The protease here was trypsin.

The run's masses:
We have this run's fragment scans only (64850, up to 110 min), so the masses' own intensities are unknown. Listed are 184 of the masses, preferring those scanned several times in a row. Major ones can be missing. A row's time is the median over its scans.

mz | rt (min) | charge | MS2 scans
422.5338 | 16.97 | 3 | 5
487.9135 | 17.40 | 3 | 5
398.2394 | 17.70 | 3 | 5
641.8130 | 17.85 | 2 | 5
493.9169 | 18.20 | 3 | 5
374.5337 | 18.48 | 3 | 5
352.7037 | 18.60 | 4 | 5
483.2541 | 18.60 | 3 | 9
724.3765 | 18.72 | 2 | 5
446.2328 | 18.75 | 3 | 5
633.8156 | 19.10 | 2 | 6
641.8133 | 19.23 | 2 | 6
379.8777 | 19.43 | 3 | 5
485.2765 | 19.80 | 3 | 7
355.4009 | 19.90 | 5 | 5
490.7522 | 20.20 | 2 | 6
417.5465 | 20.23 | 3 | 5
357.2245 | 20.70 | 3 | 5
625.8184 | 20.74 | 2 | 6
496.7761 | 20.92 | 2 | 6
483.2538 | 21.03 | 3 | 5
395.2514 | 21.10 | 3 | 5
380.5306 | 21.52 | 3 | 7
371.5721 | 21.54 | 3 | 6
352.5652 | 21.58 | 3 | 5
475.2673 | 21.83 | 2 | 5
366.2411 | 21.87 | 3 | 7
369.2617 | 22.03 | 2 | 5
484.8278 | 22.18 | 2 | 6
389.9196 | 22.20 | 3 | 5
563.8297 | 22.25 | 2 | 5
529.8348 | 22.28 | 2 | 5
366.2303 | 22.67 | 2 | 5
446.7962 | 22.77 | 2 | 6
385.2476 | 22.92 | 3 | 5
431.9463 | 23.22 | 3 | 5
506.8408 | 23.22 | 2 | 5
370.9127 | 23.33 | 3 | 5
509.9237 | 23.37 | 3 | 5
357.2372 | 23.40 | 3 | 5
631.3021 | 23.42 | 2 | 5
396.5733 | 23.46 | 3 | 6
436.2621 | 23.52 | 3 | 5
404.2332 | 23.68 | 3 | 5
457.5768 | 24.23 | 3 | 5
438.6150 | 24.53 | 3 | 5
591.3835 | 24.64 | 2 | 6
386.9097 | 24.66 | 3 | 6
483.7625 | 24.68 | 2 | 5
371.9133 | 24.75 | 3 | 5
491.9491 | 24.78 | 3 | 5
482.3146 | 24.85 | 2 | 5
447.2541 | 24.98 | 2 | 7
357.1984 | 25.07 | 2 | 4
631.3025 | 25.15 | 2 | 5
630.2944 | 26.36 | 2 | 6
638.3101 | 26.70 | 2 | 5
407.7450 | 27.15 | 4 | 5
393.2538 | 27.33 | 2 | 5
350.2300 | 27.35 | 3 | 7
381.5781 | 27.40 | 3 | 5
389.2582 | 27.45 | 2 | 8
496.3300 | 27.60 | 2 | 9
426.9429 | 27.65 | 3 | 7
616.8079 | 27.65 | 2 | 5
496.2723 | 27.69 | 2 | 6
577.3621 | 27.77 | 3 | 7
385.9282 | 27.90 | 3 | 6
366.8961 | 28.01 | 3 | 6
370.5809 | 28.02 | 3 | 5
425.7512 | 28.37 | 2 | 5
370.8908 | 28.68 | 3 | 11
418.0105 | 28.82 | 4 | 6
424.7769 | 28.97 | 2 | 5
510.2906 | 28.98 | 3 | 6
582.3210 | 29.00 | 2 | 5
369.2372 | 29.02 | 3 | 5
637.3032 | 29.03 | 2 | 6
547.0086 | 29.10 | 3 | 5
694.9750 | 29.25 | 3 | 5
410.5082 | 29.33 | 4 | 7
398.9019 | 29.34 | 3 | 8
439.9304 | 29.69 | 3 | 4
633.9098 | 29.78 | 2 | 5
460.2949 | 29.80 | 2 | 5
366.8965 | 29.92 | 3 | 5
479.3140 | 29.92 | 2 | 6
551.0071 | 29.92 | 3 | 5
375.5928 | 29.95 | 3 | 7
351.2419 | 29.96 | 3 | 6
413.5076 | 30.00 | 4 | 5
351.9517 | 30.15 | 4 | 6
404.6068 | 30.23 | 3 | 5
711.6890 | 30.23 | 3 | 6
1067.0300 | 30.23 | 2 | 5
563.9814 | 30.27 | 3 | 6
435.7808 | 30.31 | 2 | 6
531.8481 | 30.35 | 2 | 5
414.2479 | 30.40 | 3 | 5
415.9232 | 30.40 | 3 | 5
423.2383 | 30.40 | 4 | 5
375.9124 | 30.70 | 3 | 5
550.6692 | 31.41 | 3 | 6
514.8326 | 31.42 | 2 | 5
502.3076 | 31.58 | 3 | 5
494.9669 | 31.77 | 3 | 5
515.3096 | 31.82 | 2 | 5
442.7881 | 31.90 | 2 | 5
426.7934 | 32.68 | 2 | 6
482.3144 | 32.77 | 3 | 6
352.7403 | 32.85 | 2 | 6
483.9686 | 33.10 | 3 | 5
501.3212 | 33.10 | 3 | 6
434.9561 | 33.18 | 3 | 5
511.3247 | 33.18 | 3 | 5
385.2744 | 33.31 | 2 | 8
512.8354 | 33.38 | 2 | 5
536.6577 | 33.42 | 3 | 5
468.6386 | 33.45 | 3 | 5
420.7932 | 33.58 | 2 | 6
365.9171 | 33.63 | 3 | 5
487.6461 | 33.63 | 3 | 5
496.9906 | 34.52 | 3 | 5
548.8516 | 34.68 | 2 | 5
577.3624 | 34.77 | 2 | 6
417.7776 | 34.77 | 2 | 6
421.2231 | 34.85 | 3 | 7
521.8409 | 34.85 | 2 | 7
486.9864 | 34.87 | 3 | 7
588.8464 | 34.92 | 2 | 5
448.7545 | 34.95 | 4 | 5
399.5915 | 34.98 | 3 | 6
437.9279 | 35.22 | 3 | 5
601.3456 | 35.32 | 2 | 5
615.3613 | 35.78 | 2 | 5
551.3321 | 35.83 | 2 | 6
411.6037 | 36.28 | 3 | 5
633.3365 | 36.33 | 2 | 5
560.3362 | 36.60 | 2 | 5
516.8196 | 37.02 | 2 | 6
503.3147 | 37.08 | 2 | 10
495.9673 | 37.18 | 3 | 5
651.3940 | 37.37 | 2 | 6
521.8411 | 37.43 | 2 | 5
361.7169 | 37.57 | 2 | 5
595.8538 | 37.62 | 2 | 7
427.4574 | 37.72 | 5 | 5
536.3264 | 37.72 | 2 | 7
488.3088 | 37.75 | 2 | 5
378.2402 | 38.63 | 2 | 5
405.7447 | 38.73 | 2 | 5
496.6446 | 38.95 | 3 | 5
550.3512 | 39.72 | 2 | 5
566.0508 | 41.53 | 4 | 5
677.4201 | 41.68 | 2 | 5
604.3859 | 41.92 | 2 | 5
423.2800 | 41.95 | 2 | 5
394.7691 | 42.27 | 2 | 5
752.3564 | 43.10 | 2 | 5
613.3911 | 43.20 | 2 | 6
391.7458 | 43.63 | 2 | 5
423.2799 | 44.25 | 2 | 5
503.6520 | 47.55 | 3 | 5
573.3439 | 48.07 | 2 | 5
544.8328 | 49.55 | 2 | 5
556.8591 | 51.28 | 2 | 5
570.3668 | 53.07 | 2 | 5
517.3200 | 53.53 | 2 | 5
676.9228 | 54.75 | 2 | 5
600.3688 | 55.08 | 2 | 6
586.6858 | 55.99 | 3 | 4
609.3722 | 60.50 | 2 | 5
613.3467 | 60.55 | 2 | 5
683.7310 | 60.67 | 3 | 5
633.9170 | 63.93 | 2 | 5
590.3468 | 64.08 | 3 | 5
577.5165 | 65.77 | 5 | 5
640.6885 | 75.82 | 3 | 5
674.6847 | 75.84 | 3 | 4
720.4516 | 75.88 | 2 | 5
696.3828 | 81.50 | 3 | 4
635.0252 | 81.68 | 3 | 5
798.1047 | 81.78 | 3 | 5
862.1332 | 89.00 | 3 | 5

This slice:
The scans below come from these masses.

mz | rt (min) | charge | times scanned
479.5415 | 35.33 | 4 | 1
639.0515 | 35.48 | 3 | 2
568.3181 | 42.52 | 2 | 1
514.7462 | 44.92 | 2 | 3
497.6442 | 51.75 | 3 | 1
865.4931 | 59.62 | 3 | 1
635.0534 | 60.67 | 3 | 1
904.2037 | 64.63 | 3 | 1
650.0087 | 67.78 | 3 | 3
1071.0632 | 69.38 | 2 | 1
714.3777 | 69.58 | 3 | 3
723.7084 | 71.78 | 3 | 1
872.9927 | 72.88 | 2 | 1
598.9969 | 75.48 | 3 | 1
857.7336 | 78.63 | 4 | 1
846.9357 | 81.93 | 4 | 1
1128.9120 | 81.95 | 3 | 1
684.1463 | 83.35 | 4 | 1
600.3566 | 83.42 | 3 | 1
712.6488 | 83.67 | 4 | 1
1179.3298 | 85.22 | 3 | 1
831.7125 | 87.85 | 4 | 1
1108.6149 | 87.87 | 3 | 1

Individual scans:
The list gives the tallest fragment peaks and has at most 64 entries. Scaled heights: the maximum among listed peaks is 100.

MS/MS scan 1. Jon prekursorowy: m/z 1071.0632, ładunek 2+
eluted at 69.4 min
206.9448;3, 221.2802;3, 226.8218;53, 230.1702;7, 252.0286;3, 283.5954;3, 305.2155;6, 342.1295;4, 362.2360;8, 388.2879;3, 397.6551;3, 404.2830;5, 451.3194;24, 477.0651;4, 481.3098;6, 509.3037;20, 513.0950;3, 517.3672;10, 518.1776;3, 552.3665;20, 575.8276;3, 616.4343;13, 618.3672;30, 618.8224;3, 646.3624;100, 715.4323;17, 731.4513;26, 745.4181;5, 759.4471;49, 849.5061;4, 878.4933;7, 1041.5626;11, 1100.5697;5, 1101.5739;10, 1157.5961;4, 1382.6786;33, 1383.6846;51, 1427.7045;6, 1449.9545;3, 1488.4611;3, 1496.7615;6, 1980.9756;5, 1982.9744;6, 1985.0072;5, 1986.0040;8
Peaks accounted for:
b3 646.36
y8 isotope 1383.68
b4 759.45
y8 1382.68
a3 618.37
a4 731.45
y1 451.32
b2 509.30
y2 552.37
y3 715.43
y5 1041.56
b1 362.24
y4 878.49
a2 481.31
intact tag 305.22
b7 1100.57
internal PED 342.13
Top candidate: [+304.2071]-GFHIPEDYYYTK[+304.2071] - 0.99

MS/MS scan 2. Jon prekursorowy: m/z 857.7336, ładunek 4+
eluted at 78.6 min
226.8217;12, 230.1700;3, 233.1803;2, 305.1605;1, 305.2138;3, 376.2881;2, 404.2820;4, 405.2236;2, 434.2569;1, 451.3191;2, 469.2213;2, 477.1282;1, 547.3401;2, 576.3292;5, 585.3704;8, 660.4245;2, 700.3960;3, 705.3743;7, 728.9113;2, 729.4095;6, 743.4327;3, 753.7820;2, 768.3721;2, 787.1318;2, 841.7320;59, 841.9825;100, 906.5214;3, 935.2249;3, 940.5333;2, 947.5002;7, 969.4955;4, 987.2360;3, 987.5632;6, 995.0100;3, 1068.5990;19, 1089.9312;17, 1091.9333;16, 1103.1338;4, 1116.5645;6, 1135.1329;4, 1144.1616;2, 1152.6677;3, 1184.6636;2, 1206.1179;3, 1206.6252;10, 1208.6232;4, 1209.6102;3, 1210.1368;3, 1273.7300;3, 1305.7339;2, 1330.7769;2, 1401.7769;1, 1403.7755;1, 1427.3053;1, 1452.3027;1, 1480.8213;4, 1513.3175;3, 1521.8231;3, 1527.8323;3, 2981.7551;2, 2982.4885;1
Peaks accounted for:
precursor-CH4SO⁴⁺ isotope 841.98
precursor-CH4SO⁴⁺ 841.73
b6 947.50
b4 705.37
b22³⁺ isotope 987.56
b3 576.33
b1 404.28
b20³⁺ 906.52
y18-CH4SO²⁺ 1152.67
intact tag 305.21
y20-CH4SO²⁺ 1273.73
b22³⁺ 987.24
y3-CH4SO 405.22
a1 376.29
b19²⁺ 1330.78
y20²⁺ 1305.73
y3 469.22
b16³⁺ 787.13
y18²⁺ 1184.66
y6 768.37
y2-NH3 305.16
Top candidate: [+304.2071]-VGDEIEIIGIRPTQK[+304.2071]TTVTGIEM[+15.9949]FR - 0.90

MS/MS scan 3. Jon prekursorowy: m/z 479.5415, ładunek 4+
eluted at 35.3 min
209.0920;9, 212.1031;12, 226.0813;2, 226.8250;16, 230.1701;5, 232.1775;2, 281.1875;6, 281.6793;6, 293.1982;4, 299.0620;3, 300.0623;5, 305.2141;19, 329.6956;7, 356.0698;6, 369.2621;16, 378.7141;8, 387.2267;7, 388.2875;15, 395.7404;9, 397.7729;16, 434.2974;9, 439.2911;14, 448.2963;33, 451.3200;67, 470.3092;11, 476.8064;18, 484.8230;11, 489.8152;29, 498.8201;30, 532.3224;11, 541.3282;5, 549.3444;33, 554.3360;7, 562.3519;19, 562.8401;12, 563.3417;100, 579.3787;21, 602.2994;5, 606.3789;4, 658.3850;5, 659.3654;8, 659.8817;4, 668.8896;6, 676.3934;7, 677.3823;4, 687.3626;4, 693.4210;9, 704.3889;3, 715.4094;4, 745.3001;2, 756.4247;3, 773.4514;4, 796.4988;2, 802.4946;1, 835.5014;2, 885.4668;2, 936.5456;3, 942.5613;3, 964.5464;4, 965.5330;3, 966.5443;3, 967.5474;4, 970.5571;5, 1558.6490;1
Peaks accounted for:
b5²⁺ 563.34
y1 451.32
b3²⁺ 448.30
b4²⁺ 498.82
b4-H2O²⁺ 489.82
y2 579.38
y2-NH3 562.35
intact tag 305.21
b2²⁺ 397.77
b1²⁺ 369.26
b3-H2O²⁺ 439.29
internal PN 212.10
y3 693.42
y4²⁺ 395.74
y1-NH3 434.30
y3-NH3 676.39
b5-H2O²⁺ 554.34
y4-NH3²⁺ 387.23
y2-NH3²⁺ 281.68
b7²⁺ 668.89
b7-H2O²⁺ 659.88
y4-NH3 773.45
Top candidate: [+304.2071]-K[+304.2071]GTTEPNQK[+304.2071] - 0.99

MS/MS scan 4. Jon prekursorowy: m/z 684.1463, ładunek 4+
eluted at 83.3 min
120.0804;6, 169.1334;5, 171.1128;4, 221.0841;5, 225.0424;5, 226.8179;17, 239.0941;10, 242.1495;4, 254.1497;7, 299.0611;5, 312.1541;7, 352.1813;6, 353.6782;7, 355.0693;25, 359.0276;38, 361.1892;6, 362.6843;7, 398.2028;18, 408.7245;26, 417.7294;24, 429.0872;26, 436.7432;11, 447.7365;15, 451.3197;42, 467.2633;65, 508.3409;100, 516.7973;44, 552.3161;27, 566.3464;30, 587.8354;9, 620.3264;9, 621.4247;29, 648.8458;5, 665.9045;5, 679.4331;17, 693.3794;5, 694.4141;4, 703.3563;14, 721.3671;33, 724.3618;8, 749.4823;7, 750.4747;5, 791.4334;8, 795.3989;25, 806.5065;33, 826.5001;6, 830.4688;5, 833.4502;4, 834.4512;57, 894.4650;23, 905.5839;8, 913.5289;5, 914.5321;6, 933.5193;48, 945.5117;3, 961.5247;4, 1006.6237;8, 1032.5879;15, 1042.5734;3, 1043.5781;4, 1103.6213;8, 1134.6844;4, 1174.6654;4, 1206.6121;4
Peaks accounted for:
y2 508.34
b5 834.45
b6 933.52
y1 451.32
y5 806.51
b4 721.37
y3 621.42
b7 1032.59
b4-H2O 703.36
b3 620.33
y7 1006.62
b8 1103.62
y4 749.48
internal GPV 254.15
y11²⁺ 665.90
internal QI 242.15
y9 1134.68
y12²⁺ 694.41
b9 1174.67
internal VA 171.11
Top candidate: [+304.2071]-EGETLVVAAATGPVGATVGQIGK[+304.2071] - 0.99
Apparently also in the isolation window: [+304.2071]-GM[+15.9949]ASGAVIESFLDK[+304.2071] (3+), giving y2 566.35, y3 679.43, b5 724.36, b6 795.40, y4 826.50, b7 894.47, y5 913.53, y6 1042.57

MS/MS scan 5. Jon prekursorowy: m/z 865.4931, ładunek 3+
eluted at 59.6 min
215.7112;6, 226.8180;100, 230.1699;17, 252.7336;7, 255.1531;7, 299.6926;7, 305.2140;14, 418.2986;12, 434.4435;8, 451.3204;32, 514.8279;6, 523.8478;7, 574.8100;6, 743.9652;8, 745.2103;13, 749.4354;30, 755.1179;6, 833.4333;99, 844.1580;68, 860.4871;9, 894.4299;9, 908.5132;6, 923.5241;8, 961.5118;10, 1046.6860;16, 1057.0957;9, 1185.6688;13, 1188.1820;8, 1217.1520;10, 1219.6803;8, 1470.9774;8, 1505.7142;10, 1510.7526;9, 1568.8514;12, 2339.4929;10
Peaks accounted for:
precursor-CH4SO³⁺ 844.16
y1 451.32
b4 749.44
y3 1046.69
intact tag 305.21
b1 418.30
b6 961.51
y10²⁺ 923.52
y7²⁺ 743.97
y3²⁺ 523.85
Top candidate: [+304.2071]-IETTPDM[+15.9949]VQNVYK[+304.2071]K[+304.2071] - 0.90

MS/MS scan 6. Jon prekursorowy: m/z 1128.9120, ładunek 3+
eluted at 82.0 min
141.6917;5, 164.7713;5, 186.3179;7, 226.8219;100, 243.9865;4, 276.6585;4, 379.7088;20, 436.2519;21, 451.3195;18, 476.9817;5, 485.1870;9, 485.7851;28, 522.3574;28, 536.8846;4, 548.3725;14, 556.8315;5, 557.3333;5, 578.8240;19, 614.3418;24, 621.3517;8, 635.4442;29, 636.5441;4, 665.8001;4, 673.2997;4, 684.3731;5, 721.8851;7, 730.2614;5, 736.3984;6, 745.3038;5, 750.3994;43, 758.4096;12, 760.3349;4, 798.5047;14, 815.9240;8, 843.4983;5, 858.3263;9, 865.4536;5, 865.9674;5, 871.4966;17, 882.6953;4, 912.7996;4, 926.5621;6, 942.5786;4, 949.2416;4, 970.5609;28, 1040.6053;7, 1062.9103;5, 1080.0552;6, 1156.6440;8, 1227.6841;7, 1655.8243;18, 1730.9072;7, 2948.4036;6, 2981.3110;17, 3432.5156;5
Peaks accounted for:
b12²⁺ 750.40
y3 635.44
y2 522.36
b6²⁺ 485.79
b6 970.56
b8²⁺ 614.34
b5²⁺ 436.25
b4²⁺ 379.71
b7²⁺ 578.82
y11 1655.82
y1 451.32
b5 871.50
y4 798.50
b4 758.41
internal PEEE 485.19
b7 1156.64
b3 621.35
b13²⁺ 815.92
y6 1040.61
b11²⁺ 721.89
b8 1227.68
y5 926.56
b14²⁺ 865.45
b10-H2O²⁺ 684.37
a5 843.50
Top candidate: [+304.2071]-NTTHLVWATGGGMVPEEEMNQYLAK[+304.2071] - 0.99

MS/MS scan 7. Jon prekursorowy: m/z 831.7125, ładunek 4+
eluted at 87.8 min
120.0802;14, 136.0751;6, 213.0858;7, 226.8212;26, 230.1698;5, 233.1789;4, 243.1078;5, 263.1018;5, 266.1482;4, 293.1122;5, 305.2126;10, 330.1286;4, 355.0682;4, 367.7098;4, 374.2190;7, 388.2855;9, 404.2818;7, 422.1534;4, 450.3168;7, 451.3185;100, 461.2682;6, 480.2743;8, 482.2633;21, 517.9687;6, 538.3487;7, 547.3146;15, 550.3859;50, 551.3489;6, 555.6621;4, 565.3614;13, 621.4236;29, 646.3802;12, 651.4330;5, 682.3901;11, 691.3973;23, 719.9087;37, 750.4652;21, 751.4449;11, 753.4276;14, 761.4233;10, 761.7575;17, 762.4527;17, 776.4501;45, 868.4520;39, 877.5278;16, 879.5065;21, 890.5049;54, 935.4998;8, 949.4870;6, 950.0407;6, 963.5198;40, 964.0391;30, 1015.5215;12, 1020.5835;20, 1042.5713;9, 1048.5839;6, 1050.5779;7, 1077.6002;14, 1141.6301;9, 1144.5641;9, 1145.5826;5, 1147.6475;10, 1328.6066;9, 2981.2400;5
Peaks accounted for:
y1 451.32
b12²⁺ 890.50
y2 550.39
b10²⁺ 776.45
b9²⁺ 719.91
b13²⁺ 964.04
y3 621.42
b8²⁺ 691.40
y4 750.47
y5 879.51
b14²⁺ 1020.58
b3 547.31
b15²⁺ 1077.60
immonium F 120.08
b4 646.38
b8-H2O²⁺ 682.39
intact tag 305.21
y6 1042.57
b16²⁺ 1141.63
b7 949.49
immonium Y 136.08
internal NQ 243.11
internal DF 263.10
internal YE 293.11
internal EEA 330.13
internal YEE 422.15
Top candidate: [+304.2071]-GANVTSDK[+304.2071]GIIDFLNQYEEAVK[+304.2071] - 0.99
Apparently also in the isolation window: [+304.2071]-VFMADFEDSLAPDWNK[+304.2071] (3+), giving b2 551.35, y2 565.36, b4 753.43, b5 868.45, y5 963.52, b6 1015.52, b7 1144.56

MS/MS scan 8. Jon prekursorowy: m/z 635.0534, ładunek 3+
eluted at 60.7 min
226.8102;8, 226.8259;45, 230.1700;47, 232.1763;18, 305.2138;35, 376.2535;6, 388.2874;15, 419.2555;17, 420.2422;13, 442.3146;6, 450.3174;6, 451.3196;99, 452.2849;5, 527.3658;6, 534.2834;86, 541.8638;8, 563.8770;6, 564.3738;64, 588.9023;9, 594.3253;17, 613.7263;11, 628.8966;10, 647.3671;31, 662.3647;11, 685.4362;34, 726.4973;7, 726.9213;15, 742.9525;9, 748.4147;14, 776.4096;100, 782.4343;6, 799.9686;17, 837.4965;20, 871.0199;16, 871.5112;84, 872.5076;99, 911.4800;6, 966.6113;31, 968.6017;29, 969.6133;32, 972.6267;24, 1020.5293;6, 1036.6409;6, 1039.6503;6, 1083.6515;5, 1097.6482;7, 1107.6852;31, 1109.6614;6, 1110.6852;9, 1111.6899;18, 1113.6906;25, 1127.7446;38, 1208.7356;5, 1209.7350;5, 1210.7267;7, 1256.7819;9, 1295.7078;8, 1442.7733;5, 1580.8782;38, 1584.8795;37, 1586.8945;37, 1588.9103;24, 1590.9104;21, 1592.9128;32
Peaks accounted for:
b4 776.41
y1 451.32
b2 534.28
y4²⁺ 564.37
y4 1127.74
intact tag 305.21
y6²⁺ 685.44
b3 647.37
b1 419.26
b7²⁺ 726.92
a4 748.41
y5²⁺ 628.90
y5 1256.78
y7²⁺ 742.95
b6 1020.53
y2²⁺ 442.31
Top candidate: [+304.2071]-NDLEPFK[+304.2071]K[+304.2071] - 0.99

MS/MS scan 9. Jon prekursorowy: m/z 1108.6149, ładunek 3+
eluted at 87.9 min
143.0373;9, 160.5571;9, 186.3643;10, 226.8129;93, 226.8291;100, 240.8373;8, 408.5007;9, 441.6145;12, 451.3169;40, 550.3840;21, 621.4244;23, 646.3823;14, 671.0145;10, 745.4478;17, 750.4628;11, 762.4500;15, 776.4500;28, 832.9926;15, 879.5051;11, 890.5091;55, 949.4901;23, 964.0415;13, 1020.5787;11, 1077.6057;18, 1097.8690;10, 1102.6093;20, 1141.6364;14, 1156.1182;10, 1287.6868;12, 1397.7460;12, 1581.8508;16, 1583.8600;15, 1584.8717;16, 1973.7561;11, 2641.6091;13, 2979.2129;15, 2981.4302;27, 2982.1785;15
The same neutral mass as scan 7, in a different charge state and at about the same time. Recurring here: that scan's b14²⁺, b15²⁺, b16²⁺, y1, y2, y3, y4 and y5.
Peaks accounted for:
b12²⁺ 890.51
y1 451.32
b10²⁺ 776.45
b7 949.49
y3 621.42
y2 550.38
precursor-H2O³⁺ 1102.61
b15²⁺ 1077.61
b11²⁺ 832.99
b4 646.38
b16²⁺ 1141.64
b13²⁺ 964.04
y9 1397.75
b18²⁺ 1287.69
b14²⁺ 1020.58
y4 750.46
y5 879.51
Top candidate: [+304.2071]-GANVTSDK[+304.2071]GIIDFLNQYEEAVK[+304.2071] - 0.99

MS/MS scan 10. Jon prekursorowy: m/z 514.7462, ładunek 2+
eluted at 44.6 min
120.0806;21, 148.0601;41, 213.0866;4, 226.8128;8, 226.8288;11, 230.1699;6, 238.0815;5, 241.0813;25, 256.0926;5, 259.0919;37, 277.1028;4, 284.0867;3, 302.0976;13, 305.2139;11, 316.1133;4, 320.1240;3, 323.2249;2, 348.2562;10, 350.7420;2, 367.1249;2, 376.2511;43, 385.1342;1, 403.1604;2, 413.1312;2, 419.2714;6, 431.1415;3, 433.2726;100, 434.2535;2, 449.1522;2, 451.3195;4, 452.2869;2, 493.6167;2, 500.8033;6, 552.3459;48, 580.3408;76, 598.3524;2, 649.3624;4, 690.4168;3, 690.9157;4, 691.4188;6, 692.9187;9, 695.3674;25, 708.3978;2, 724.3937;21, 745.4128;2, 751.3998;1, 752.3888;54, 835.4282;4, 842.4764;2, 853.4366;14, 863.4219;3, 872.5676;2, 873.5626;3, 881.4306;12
Peaks accounted for:
b2 433.27
b3 580.34
b5 752.39
a3 552.35
b1 376.25
y1 148.06
y2-H2O 259.09
b4 695.37
a5 724.39
immonium F 120.08
a6 853.44
internal N[+0.9840]GE 302.10
b6 881.43
intact tag 305.21
a1 348.26
y3-H2O 316.11
y2 277.10
internal N[+0.9840]GE-H2O 284.09
y4-H2O 431.14
b6-H2O 863.42
internal GFN[+0.9840] 320.12
y4 449.15
Top candidate: [+304.2071]-AGFN[+0.9840]GEE - 0.99

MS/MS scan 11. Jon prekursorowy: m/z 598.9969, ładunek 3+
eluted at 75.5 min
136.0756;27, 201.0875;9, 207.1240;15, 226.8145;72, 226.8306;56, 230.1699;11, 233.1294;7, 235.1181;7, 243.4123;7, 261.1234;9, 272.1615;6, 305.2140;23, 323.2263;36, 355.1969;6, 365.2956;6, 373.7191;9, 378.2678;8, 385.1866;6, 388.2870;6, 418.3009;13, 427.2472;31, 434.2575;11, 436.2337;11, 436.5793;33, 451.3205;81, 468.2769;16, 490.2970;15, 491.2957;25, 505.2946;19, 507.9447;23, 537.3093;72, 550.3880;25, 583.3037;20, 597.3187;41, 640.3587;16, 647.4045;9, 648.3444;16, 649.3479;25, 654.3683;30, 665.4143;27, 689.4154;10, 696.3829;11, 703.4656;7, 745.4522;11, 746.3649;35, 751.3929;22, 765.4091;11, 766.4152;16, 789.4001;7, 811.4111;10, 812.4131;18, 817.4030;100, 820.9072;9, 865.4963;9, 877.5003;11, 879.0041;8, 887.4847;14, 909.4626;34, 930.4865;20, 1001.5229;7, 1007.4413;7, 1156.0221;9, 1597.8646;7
Peaks accounted for: none made
Top candidate: none found

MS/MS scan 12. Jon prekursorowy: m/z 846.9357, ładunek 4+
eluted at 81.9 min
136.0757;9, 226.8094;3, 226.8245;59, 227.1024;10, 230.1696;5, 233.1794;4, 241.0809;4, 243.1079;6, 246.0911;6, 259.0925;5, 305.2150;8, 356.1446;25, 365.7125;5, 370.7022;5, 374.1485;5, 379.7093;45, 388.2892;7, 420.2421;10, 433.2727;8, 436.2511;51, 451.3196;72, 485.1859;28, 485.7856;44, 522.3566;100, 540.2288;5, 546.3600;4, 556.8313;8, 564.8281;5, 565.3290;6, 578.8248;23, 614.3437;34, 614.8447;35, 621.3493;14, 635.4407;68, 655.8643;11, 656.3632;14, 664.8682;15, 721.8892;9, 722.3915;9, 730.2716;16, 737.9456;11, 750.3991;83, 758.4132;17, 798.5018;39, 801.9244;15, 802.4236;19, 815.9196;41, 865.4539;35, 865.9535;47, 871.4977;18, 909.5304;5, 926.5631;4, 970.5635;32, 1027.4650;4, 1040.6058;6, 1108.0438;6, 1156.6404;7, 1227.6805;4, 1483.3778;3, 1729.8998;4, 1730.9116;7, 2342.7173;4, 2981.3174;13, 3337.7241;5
Same neutral mass as scan 6, in a different charge state and at about the same time. Recurring here: that scan's b13²⁺, b14²⁺, y1, y2, y3, y4, y5 and y6.
Peaks accounted for:
y2 522.36
b12²⁺ 750.40
y1 451.32
y3 635.44
b5²⁺ 436.25
b14²⁺ isotope 865.95
b4²⁺ 379.71
b6²⁺ 485.79
b13²⁺ 815.92
y4 798.50
b8²⁺ isotope 614.84
b14²⁺ 865.45
b8²⁺ 614.34
b6 970.56
internal PEEE 485.19
internal PEE 356.14
b7²⁺ 578.82
b5 871.50
b4 758.41
internal PEEEMN 730.27
b9²⁺ 664.87
b9-H2O²⁺ isotope 656.36
b3 621.35
b9-H2O²⁺ 655.86
internal PE 227.10
b11²⁺ isotope 722.39
b11²⁺ 721.89
immonium Y 136.08
intact tag 305.22
b14 isotope 1730.91
b7 1156.64
y6 1040.61
internal NQ 243.11
internal MN 246.09
b4-H2O²⁺ 370.70
internal EE 259.09
internal MNQ 374.15
y5-NH3 909.53
b14 1729.90
y5 926.56
internal EE-H2O 241.08
b8 1227.68
Top candidate: [+304.2071]-NTTHLVWATGGGMVPEEEMNQYLAK[+304.2071] - 0.99

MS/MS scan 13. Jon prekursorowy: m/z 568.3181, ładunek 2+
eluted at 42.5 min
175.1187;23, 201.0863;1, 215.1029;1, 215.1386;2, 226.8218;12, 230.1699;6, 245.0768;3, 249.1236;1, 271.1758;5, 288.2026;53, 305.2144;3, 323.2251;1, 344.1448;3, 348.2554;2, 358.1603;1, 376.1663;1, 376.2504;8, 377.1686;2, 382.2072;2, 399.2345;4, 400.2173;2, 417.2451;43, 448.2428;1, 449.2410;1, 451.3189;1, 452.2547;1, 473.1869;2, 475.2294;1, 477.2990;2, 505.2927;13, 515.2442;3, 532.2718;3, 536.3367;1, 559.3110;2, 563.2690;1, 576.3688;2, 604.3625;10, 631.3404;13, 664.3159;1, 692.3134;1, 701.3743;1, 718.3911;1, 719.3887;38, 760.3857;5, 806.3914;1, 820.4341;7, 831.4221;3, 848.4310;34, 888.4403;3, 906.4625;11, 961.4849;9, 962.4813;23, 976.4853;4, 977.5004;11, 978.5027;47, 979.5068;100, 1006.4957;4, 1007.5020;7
Peaks accounted for:
y2 288.20
y3 417.25
b4 719.39
b5 848.43
y1 175.12
y5 631.34
b2 505.29
b3 604.36
b1 376.25
a5 820.43
y2-NH3 271.18
y6 760.39
y3-H2O 399.23
internal DE 245.08
intact tag 305.21
y4 532.27
y4-NH3 515.24
internal EVD 344.14
precursor-H2O²⁺ 559.31
y3-NH3 400.22
a3 576.37
a2 477.30
a1 348.26
internal EVDE 473.19
b4-H2O 701.37
internal DEI 358.16
internal VD 215.10
Top candidate: [+304.2071]-AEVDEIR - 0.99

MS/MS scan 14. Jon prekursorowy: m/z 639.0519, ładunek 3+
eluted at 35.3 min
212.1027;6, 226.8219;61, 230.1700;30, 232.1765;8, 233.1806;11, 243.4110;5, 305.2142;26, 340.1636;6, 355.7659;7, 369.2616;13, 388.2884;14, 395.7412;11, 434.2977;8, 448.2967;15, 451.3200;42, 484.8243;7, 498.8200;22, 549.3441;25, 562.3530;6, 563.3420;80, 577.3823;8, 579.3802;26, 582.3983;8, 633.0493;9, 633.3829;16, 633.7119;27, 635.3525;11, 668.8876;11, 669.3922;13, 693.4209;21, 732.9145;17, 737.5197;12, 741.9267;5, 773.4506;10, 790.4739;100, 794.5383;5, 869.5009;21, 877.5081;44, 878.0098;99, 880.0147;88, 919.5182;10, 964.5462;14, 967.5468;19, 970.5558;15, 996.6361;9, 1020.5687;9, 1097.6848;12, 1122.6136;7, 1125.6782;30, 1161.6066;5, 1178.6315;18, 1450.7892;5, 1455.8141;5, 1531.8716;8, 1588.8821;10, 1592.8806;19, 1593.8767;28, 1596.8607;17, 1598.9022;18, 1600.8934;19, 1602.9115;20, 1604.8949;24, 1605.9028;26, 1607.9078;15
Same neutral mass as scan 3, at another charge and at about the same time. Recurring here: scan 3's b3²⁺, b4²⁺, b5²⁺, b7²⁺, y1, y2, y3 and y4²⁺.
Peaks accounted for:
y4 790.47
b5²⁺ 563.34
y1 451.32
b5 1125.68
precursor-NH3³⁺ isotope 633.71
y2 579.38
intact tag 305.21
b4²⁺ 498.82
y3 693.42
y8 1178.63
b8²⁺ 732.91
precursor-NH3³⁺ 633.38
b3²⁺ 448.30
b1²⁺ 369.26
b7²⁺ isotope 669.39
a5 1097.68
b1 737.52
y4²⁺ 395.74
b7²⁺ 668.89
y5 919.52
y4-NH3 773.45
y6 1020.57
precursor-H2O³⁺ 633.05
b4 996.64
y1-NH3 434.30
y2-NH3 562.35
internal PNQ 340.16
b2 794.54
y8-NH3 1161.61
Top candidate: [+304.2071]-K[+304.2071]GTTEPNQK[+304.2071] - 0.99

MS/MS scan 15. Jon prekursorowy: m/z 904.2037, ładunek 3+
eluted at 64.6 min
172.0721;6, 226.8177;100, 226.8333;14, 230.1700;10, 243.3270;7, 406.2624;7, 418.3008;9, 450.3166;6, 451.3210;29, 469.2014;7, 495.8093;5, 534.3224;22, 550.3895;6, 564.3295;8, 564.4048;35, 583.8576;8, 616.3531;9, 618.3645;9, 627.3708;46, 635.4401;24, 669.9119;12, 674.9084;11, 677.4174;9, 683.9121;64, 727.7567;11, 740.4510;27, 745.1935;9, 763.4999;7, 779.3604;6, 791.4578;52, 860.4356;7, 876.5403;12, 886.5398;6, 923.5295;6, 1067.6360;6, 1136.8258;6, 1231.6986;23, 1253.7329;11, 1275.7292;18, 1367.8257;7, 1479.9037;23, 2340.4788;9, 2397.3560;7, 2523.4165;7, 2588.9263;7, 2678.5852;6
Peaks accounted for:
b7²⁺ 683.91
b6²⁺ 627.37
y2 564.40
y1 451.32
b8²⁺ 740.45
y3 635.44
b8 1479.90
y8 1231.70
b4²⁺ 534.32
b7-H2O²⁺ 674.91
b6 1253.73
b6-H2O²⁺ 618.36
y8²⁺ 616.35
b5²⁺ 583.86
internal PENQ 469.20
y4 763.50
b4 1067.64
Top candidate: [+304.2071]-SK[+304.2071]QDVSLLPENQQALK[+304.2071] - 0.99

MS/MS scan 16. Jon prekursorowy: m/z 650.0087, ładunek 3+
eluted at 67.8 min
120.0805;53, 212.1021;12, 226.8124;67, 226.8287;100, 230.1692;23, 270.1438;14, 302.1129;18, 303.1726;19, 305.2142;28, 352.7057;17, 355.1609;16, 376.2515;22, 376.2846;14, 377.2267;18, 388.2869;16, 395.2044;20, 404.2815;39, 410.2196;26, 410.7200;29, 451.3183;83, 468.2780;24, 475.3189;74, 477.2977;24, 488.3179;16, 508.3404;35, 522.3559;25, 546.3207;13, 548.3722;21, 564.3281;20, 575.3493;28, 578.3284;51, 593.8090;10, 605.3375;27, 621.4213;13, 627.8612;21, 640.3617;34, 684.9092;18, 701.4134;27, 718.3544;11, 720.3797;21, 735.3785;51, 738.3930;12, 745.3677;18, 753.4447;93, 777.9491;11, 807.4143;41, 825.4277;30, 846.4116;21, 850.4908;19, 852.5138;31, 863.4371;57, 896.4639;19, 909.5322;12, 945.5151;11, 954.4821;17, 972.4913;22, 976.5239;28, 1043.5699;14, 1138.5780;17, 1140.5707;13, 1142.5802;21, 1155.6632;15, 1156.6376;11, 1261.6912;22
Peaks accounted for:
y7 863.44
immonium F 120.08
y6 735.38
b6-H2O 807.41
b6 825.43
y5 575.35
intact tag 305.21
y8 976.52
b2 477.30
b1 376.25
b7 972.49
b5-H2O 720.38
y7-NH3 846.41
b3 564.33
b7-H2O 954.48
y4 488.32
b3-H2O 546.32
b5 738.39
y6-NH3 718.35
Top candidate: [+304.2071]-ATSSSSFLQC[+57.0215]SSIIR - 0.99

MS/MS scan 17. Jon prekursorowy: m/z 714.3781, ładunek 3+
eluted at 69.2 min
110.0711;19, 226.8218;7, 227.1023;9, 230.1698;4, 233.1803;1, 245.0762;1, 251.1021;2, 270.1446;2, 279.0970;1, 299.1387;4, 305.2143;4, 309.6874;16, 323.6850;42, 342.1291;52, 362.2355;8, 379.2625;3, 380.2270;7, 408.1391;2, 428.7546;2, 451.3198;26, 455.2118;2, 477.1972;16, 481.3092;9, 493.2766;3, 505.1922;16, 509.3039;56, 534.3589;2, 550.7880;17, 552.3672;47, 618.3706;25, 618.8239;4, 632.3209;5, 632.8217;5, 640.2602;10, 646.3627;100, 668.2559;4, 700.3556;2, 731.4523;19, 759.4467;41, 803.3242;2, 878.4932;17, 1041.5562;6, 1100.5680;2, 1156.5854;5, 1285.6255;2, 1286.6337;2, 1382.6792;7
The same neutral mass as scan 1, at another charge and at about the same time. The peaks in common include that scan's b3, b4, b7, y1, y2, y4, y5 and y8.
Peaks accounted for:
b3 646.36
b2 509.30
internal PED 342.13
y2 552.37
b3²⁺ 323.69
b4 759.45
y1 451.32
a3 618.37
immonium H 110.07
a4 731.45
y4 878.49
b7²⁺ 550.79
internal PEDY 505.19
a2 481.31
internal PE 227.10
b1 362.24
y8 1382.68
b4²⁺ 380.23
y5 1041.56
b8²⁺ isotope 632.82
y6 1156.59
b8²⁺ 632.32
internal PEDYY 668.26
intact tag 305.21
b6²⁺ 493.28
y7 isotope 1286.63
b7 1100.57
b5²⁺ 428.75
y7 1285.63
y2-H2O 534.36
internal IPED 455.21
internal EDY 408.14
internal DY-CO 251.10
internal DY 279.10
internal ED 245.08
Top candidate: [+304.2071]-GFHIPEDYYYTK[+304.2071] - 0.99

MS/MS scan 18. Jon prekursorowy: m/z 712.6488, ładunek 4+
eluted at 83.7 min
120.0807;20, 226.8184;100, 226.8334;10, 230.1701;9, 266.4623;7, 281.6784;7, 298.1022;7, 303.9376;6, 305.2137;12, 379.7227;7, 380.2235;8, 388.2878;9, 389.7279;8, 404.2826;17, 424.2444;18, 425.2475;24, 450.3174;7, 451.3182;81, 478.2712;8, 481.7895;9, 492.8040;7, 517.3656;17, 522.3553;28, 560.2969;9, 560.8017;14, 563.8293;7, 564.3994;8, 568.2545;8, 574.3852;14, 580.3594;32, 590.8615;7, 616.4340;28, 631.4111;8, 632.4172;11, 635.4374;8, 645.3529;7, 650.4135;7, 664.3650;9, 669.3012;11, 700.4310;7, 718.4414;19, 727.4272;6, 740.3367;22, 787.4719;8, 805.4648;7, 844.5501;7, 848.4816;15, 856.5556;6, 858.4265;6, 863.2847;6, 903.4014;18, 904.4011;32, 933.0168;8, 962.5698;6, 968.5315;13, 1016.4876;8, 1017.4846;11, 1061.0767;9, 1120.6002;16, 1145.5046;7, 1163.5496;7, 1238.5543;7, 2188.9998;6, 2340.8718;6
Peaks accounted for:
y1 451.32
y2 580.36
b3 616.43
immonium F 120.08
b2 517.37
b1 404.28
b16²⁺ 968.53
intact tag 305.21
b18²⁺ 1061.08
b15²⁺ 933.02
b5 844.55
y2-H2O²⁺ 281.68
y3 727.43
y13-NH3²⁺ 858.43
Top candidate: [+304.2071]-VLVLDTGIDEAHPSLAANFEK[+304.2071] - 0.90

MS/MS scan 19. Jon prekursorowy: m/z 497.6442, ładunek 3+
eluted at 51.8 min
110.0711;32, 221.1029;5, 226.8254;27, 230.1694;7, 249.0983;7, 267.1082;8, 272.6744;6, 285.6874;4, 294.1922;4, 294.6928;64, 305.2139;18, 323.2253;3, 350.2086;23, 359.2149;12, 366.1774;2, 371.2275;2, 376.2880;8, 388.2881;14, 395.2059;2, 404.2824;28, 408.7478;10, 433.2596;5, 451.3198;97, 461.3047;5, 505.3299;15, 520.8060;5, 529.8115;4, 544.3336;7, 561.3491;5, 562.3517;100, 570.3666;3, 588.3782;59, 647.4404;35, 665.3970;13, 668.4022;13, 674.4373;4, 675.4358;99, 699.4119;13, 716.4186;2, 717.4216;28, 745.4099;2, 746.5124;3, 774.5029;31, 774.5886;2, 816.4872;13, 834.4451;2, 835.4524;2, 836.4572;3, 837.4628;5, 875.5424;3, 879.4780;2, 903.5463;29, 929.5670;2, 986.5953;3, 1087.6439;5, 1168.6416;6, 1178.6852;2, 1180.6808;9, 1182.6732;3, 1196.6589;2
Peaks accounted for:
b3 562.35
b4 675.44
y1 451.32
y2²⁺ 294.69
y2 588.38
a4 647.44
immonium H 110.07
b5 774.50
b6 903.55
y3 717.42
b1 404.28
y3-H2O²⁺ 350.21
intact tag 305.21
b2 505.33
y3-H2O 699.41
y4 816.49
y3²⁺ 359.21
y4²⁺ 408.75
internal EH 267.11
a1 376.29
internal EH-H2O 249.10
b7²⁺ 520.81
y7 1087.64
y6 986.60
y2-H2O 570.37
a5 746.51
internal VEH 366.18
internal TGIV 371.23
y5 929.57
Top candidate: [+304.2071]-VTGIVEHK[+304.2071] - 0.99

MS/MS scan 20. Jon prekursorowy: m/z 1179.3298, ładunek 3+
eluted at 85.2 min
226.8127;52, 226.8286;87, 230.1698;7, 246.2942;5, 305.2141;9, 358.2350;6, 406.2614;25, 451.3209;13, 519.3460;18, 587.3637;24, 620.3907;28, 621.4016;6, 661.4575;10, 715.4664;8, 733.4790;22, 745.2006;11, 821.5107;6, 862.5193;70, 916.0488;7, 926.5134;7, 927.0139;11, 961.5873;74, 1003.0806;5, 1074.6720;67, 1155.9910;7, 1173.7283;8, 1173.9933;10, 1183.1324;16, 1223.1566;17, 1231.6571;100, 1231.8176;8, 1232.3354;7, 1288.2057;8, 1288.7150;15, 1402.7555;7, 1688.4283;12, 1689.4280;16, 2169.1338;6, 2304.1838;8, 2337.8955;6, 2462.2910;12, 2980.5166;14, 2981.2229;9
Peaks accounted for:
y19²⁺ 1231.66
b6 961.59
b5 862.52
b7 1074.67
b3 620.39
b1 406.26
y7²⁺ 587.36
b4 733.48
b2 519.35
y19-NH3²⁺ 1223.16
y18²⁺ 1183.13
y20²⁺ isotope 1288.72
y1 451.32
y19 2462.29
y13²⁺ isotope 927.01
intact tag 305.21
y20²⁺ 1288.21
y7 1173.73
b4-H2O 715.47
y13²⁺ 926.51
y16 2169.13
y4 821.51
Top candidate: [+304.2071]-TITLEVLPPVSTEGYTIEDRPVLQEK[+304.2071] - 0.99

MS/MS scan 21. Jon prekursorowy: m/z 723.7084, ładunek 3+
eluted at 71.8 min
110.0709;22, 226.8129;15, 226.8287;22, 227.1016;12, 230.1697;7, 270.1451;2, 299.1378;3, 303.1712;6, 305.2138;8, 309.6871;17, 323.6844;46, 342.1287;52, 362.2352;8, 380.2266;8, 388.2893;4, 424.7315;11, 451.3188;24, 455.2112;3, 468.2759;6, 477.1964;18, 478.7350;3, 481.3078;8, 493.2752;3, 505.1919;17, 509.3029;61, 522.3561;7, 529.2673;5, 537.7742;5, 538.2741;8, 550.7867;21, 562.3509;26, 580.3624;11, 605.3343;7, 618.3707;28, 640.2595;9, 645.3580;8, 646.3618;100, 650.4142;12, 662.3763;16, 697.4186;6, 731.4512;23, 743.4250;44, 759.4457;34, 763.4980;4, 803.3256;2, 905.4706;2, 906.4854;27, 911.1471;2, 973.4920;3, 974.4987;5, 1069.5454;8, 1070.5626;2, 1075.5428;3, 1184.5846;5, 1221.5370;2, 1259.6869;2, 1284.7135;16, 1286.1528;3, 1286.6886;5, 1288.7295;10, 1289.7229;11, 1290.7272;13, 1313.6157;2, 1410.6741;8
Relative to scan 17, this peptide measures about 27.99 Da heavier. Shared peaks include that scan's b2, b3, b3²⁺, b4, b4²⁺, b6²⁺, b7²⁺ and y1. Shifted by that mass: that scan's y2 to 580.36, y4 to 906.49, y5 to 1069.55, y6 to 1184.58, y7 to 1313.62.
Peaks accounted for:
b3 646.36
b2 509.30
internal PED 342.13
b3²⁺ 323.68
y3 743.43
b4 759.45
a3 618.37
y4 906.49
y2-H2O 562.35
y1 451.32
a4 731.45
immonium H 110.07
b7²⁺ 550.79
internal PEDY 505.19
internal PE 227.10
y2 580.36
y8 1410.67
intact tag 305.21
b4²⁺ 380.23
a2 481.31
y5 1069.55
b1 362.24
y6 1184.58
internal IPED 455.21
b6²⁺ 493.28
y7 1313.62
Top candidate: [+304.2071]-GFHIPEDYYYT[+27.9949]K[+304.2071] - 0.90

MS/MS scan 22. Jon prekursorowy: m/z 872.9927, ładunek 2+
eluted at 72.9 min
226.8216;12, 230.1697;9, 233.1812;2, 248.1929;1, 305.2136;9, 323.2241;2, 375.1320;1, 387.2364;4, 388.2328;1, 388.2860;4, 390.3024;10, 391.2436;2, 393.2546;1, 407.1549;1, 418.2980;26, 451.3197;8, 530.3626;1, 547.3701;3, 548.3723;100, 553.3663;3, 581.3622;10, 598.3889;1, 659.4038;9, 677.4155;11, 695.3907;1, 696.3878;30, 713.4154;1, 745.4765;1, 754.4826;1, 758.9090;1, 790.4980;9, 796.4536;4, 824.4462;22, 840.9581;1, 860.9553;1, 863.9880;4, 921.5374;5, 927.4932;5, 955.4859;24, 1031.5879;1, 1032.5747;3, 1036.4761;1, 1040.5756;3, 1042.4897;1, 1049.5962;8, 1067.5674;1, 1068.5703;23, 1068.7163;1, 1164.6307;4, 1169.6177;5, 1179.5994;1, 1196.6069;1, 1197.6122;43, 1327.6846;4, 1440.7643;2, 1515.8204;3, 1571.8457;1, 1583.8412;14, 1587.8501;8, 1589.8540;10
Peaks accounted for:
y2 548.37
b7 1197.61
b3 696.39
b1 418.30
b5 955.49
b6 1068.57
b4 824.45
y3 677.42
a1 390.30
b2 581.36
intact tag 305.21
y3-H2O 659.40
y4 790.50
y1 451.32
y6 1049.60
a5 927.49
y5 921.54
a7 1169.62
a4 796.45
y7 1164.63
y8 1327.68
precursor-H2O²⁺ 863.99
y4-NH3²⁺ 387.24
y6-NH3 1032.57
a6 1040.58
a2 553.37
y6-H2O 1031.59
internal YDQ 407.15
b7-H2O 1179.60
y2-H2O 530.36
internal DQM 375.13
Top candidate: [+304.2071]-LYDQMLEPK[+304.2071] - 0.99

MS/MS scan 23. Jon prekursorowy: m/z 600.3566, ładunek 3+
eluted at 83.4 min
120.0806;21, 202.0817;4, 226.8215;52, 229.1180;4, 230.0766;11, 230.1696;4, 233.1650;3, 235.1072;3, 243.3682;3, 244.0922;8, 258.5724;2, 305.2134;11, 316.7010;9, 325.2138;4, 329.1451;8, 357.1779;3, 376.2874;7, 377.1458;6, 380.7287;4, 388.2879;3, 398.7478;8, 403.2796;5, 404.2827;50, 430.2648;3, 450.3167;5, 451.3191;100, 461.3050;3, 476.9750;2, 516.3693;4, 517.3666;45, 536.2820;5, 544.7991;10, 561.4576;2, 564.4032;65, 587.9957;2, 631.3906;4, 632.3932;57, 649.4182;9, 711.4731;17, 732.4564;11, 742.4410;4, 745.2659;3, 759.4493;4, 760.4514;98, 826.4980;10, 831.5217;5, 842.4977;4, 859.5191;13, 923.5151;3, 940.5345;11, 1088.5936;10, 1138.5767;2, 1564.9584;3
Peaks accounted for:
y1 451.32
b4 760.45
y2 564.40
b3 632.39
b1 404.28
b2 517.37
immonium F 120.08
y3 711.47
b5 859.52
internal ND 230.08
y5 940.53
a4 732.46
intact tag 305.21
b7 1088.59
y4 826.50
internal DQ 244.09
internal VND 329.15
a1 376.29
internal NDF 377.15
a5 831.52
internal ND-CO 202.08
b4-H2O 742.44
internal ID 229.12
b5-NH3 842.50
internal IDQ 357.18
y5-NH3 923.52
Top candidate: [+304.2071]-VIDQVNDFLK[+304.2071] - 0.99

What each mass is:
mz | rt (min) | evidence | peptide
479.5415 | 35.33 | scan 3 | [+304.2071]-K[+304.2071]GTTEPNQK[+304.2071]
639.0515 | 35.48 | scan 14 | [+304.2071]-K[+304.2071]GTTEPNQK[+304.2071]
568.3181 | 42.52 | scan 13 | [+304.2071]-AEVDEIR
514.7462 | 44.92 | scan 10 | [+304.2071]-AGFN[+0.9840]GEE
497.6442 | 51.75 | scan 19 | [+304.2071]-VTGIVEHK[+304.2071]
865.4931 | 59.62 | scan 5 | [+304.2071]-IETTPDM[+15.9949]VQNVYK[+304.2071]K[+304.2071]
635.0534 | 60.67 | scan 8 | [+304.2071]-NDLEPFK[+304.2071]K[+304.2071]
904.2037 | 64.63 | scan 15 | [+304.2071]-SK[+304.2071]QDVSLLPENQQALK[+304.2071]
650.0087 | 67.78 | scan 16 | [+304.2071]-ATSSSSFLQC[+57.0215]SSIIR
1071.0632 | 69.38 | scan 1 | [+304.2071]-GFHIPEDYYYTK[+304.2071]
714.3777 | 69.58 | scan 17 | [+304.2071]-GFHIPEDYYYTK[+304.2071]
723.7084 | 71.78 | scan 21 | [+304.2071]-GFHIPEDYYYT[+27.9949]K[+304.2071]
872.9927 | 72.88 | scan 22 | [+304.2071]-LYDQMLEPK[+304.2071]
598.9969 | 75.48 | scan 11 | not assigned
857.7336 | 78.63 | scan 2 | [+304.2071]-VGDEIEIIGIRPTQK[+304.2071]TTVTGIEM[+15.9949]FR
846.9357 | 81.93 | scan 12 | [+304.2071]-NTTHLVWATGGGMVPEEEMNQYLAK[+304.2071]
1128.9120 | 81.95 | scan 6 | [+304.2071]-NTTHLVWATGGGMVPEEEMNQYLAK[+304.2071]
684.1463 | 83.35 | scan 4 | [+304.2071]-EGETLVVAAATGPVGATVGQIGK[+304.2071]
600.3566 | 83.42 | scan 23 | [+304.2071]-VIDQVNDFLK[+304.2071]
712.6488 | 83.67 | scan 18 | [+304.2071]-VLVLDTGIDEAHPSLAANFEK[+304.2071]
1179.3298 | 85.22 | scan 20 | [+304.2071]-TITLEVLPPVSTEGYTIEDRPVLQEK[+304.2071]
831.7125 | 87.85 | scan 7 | [+304.2071]-GANVTSDK[+304.2071]GIIDFLNQYEEAVK[+304.2071]
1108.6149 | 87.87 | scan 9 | [+304.2071]-GANVTSDK[+304.2071]GIIDFLNQYEEAVK[+304.2071]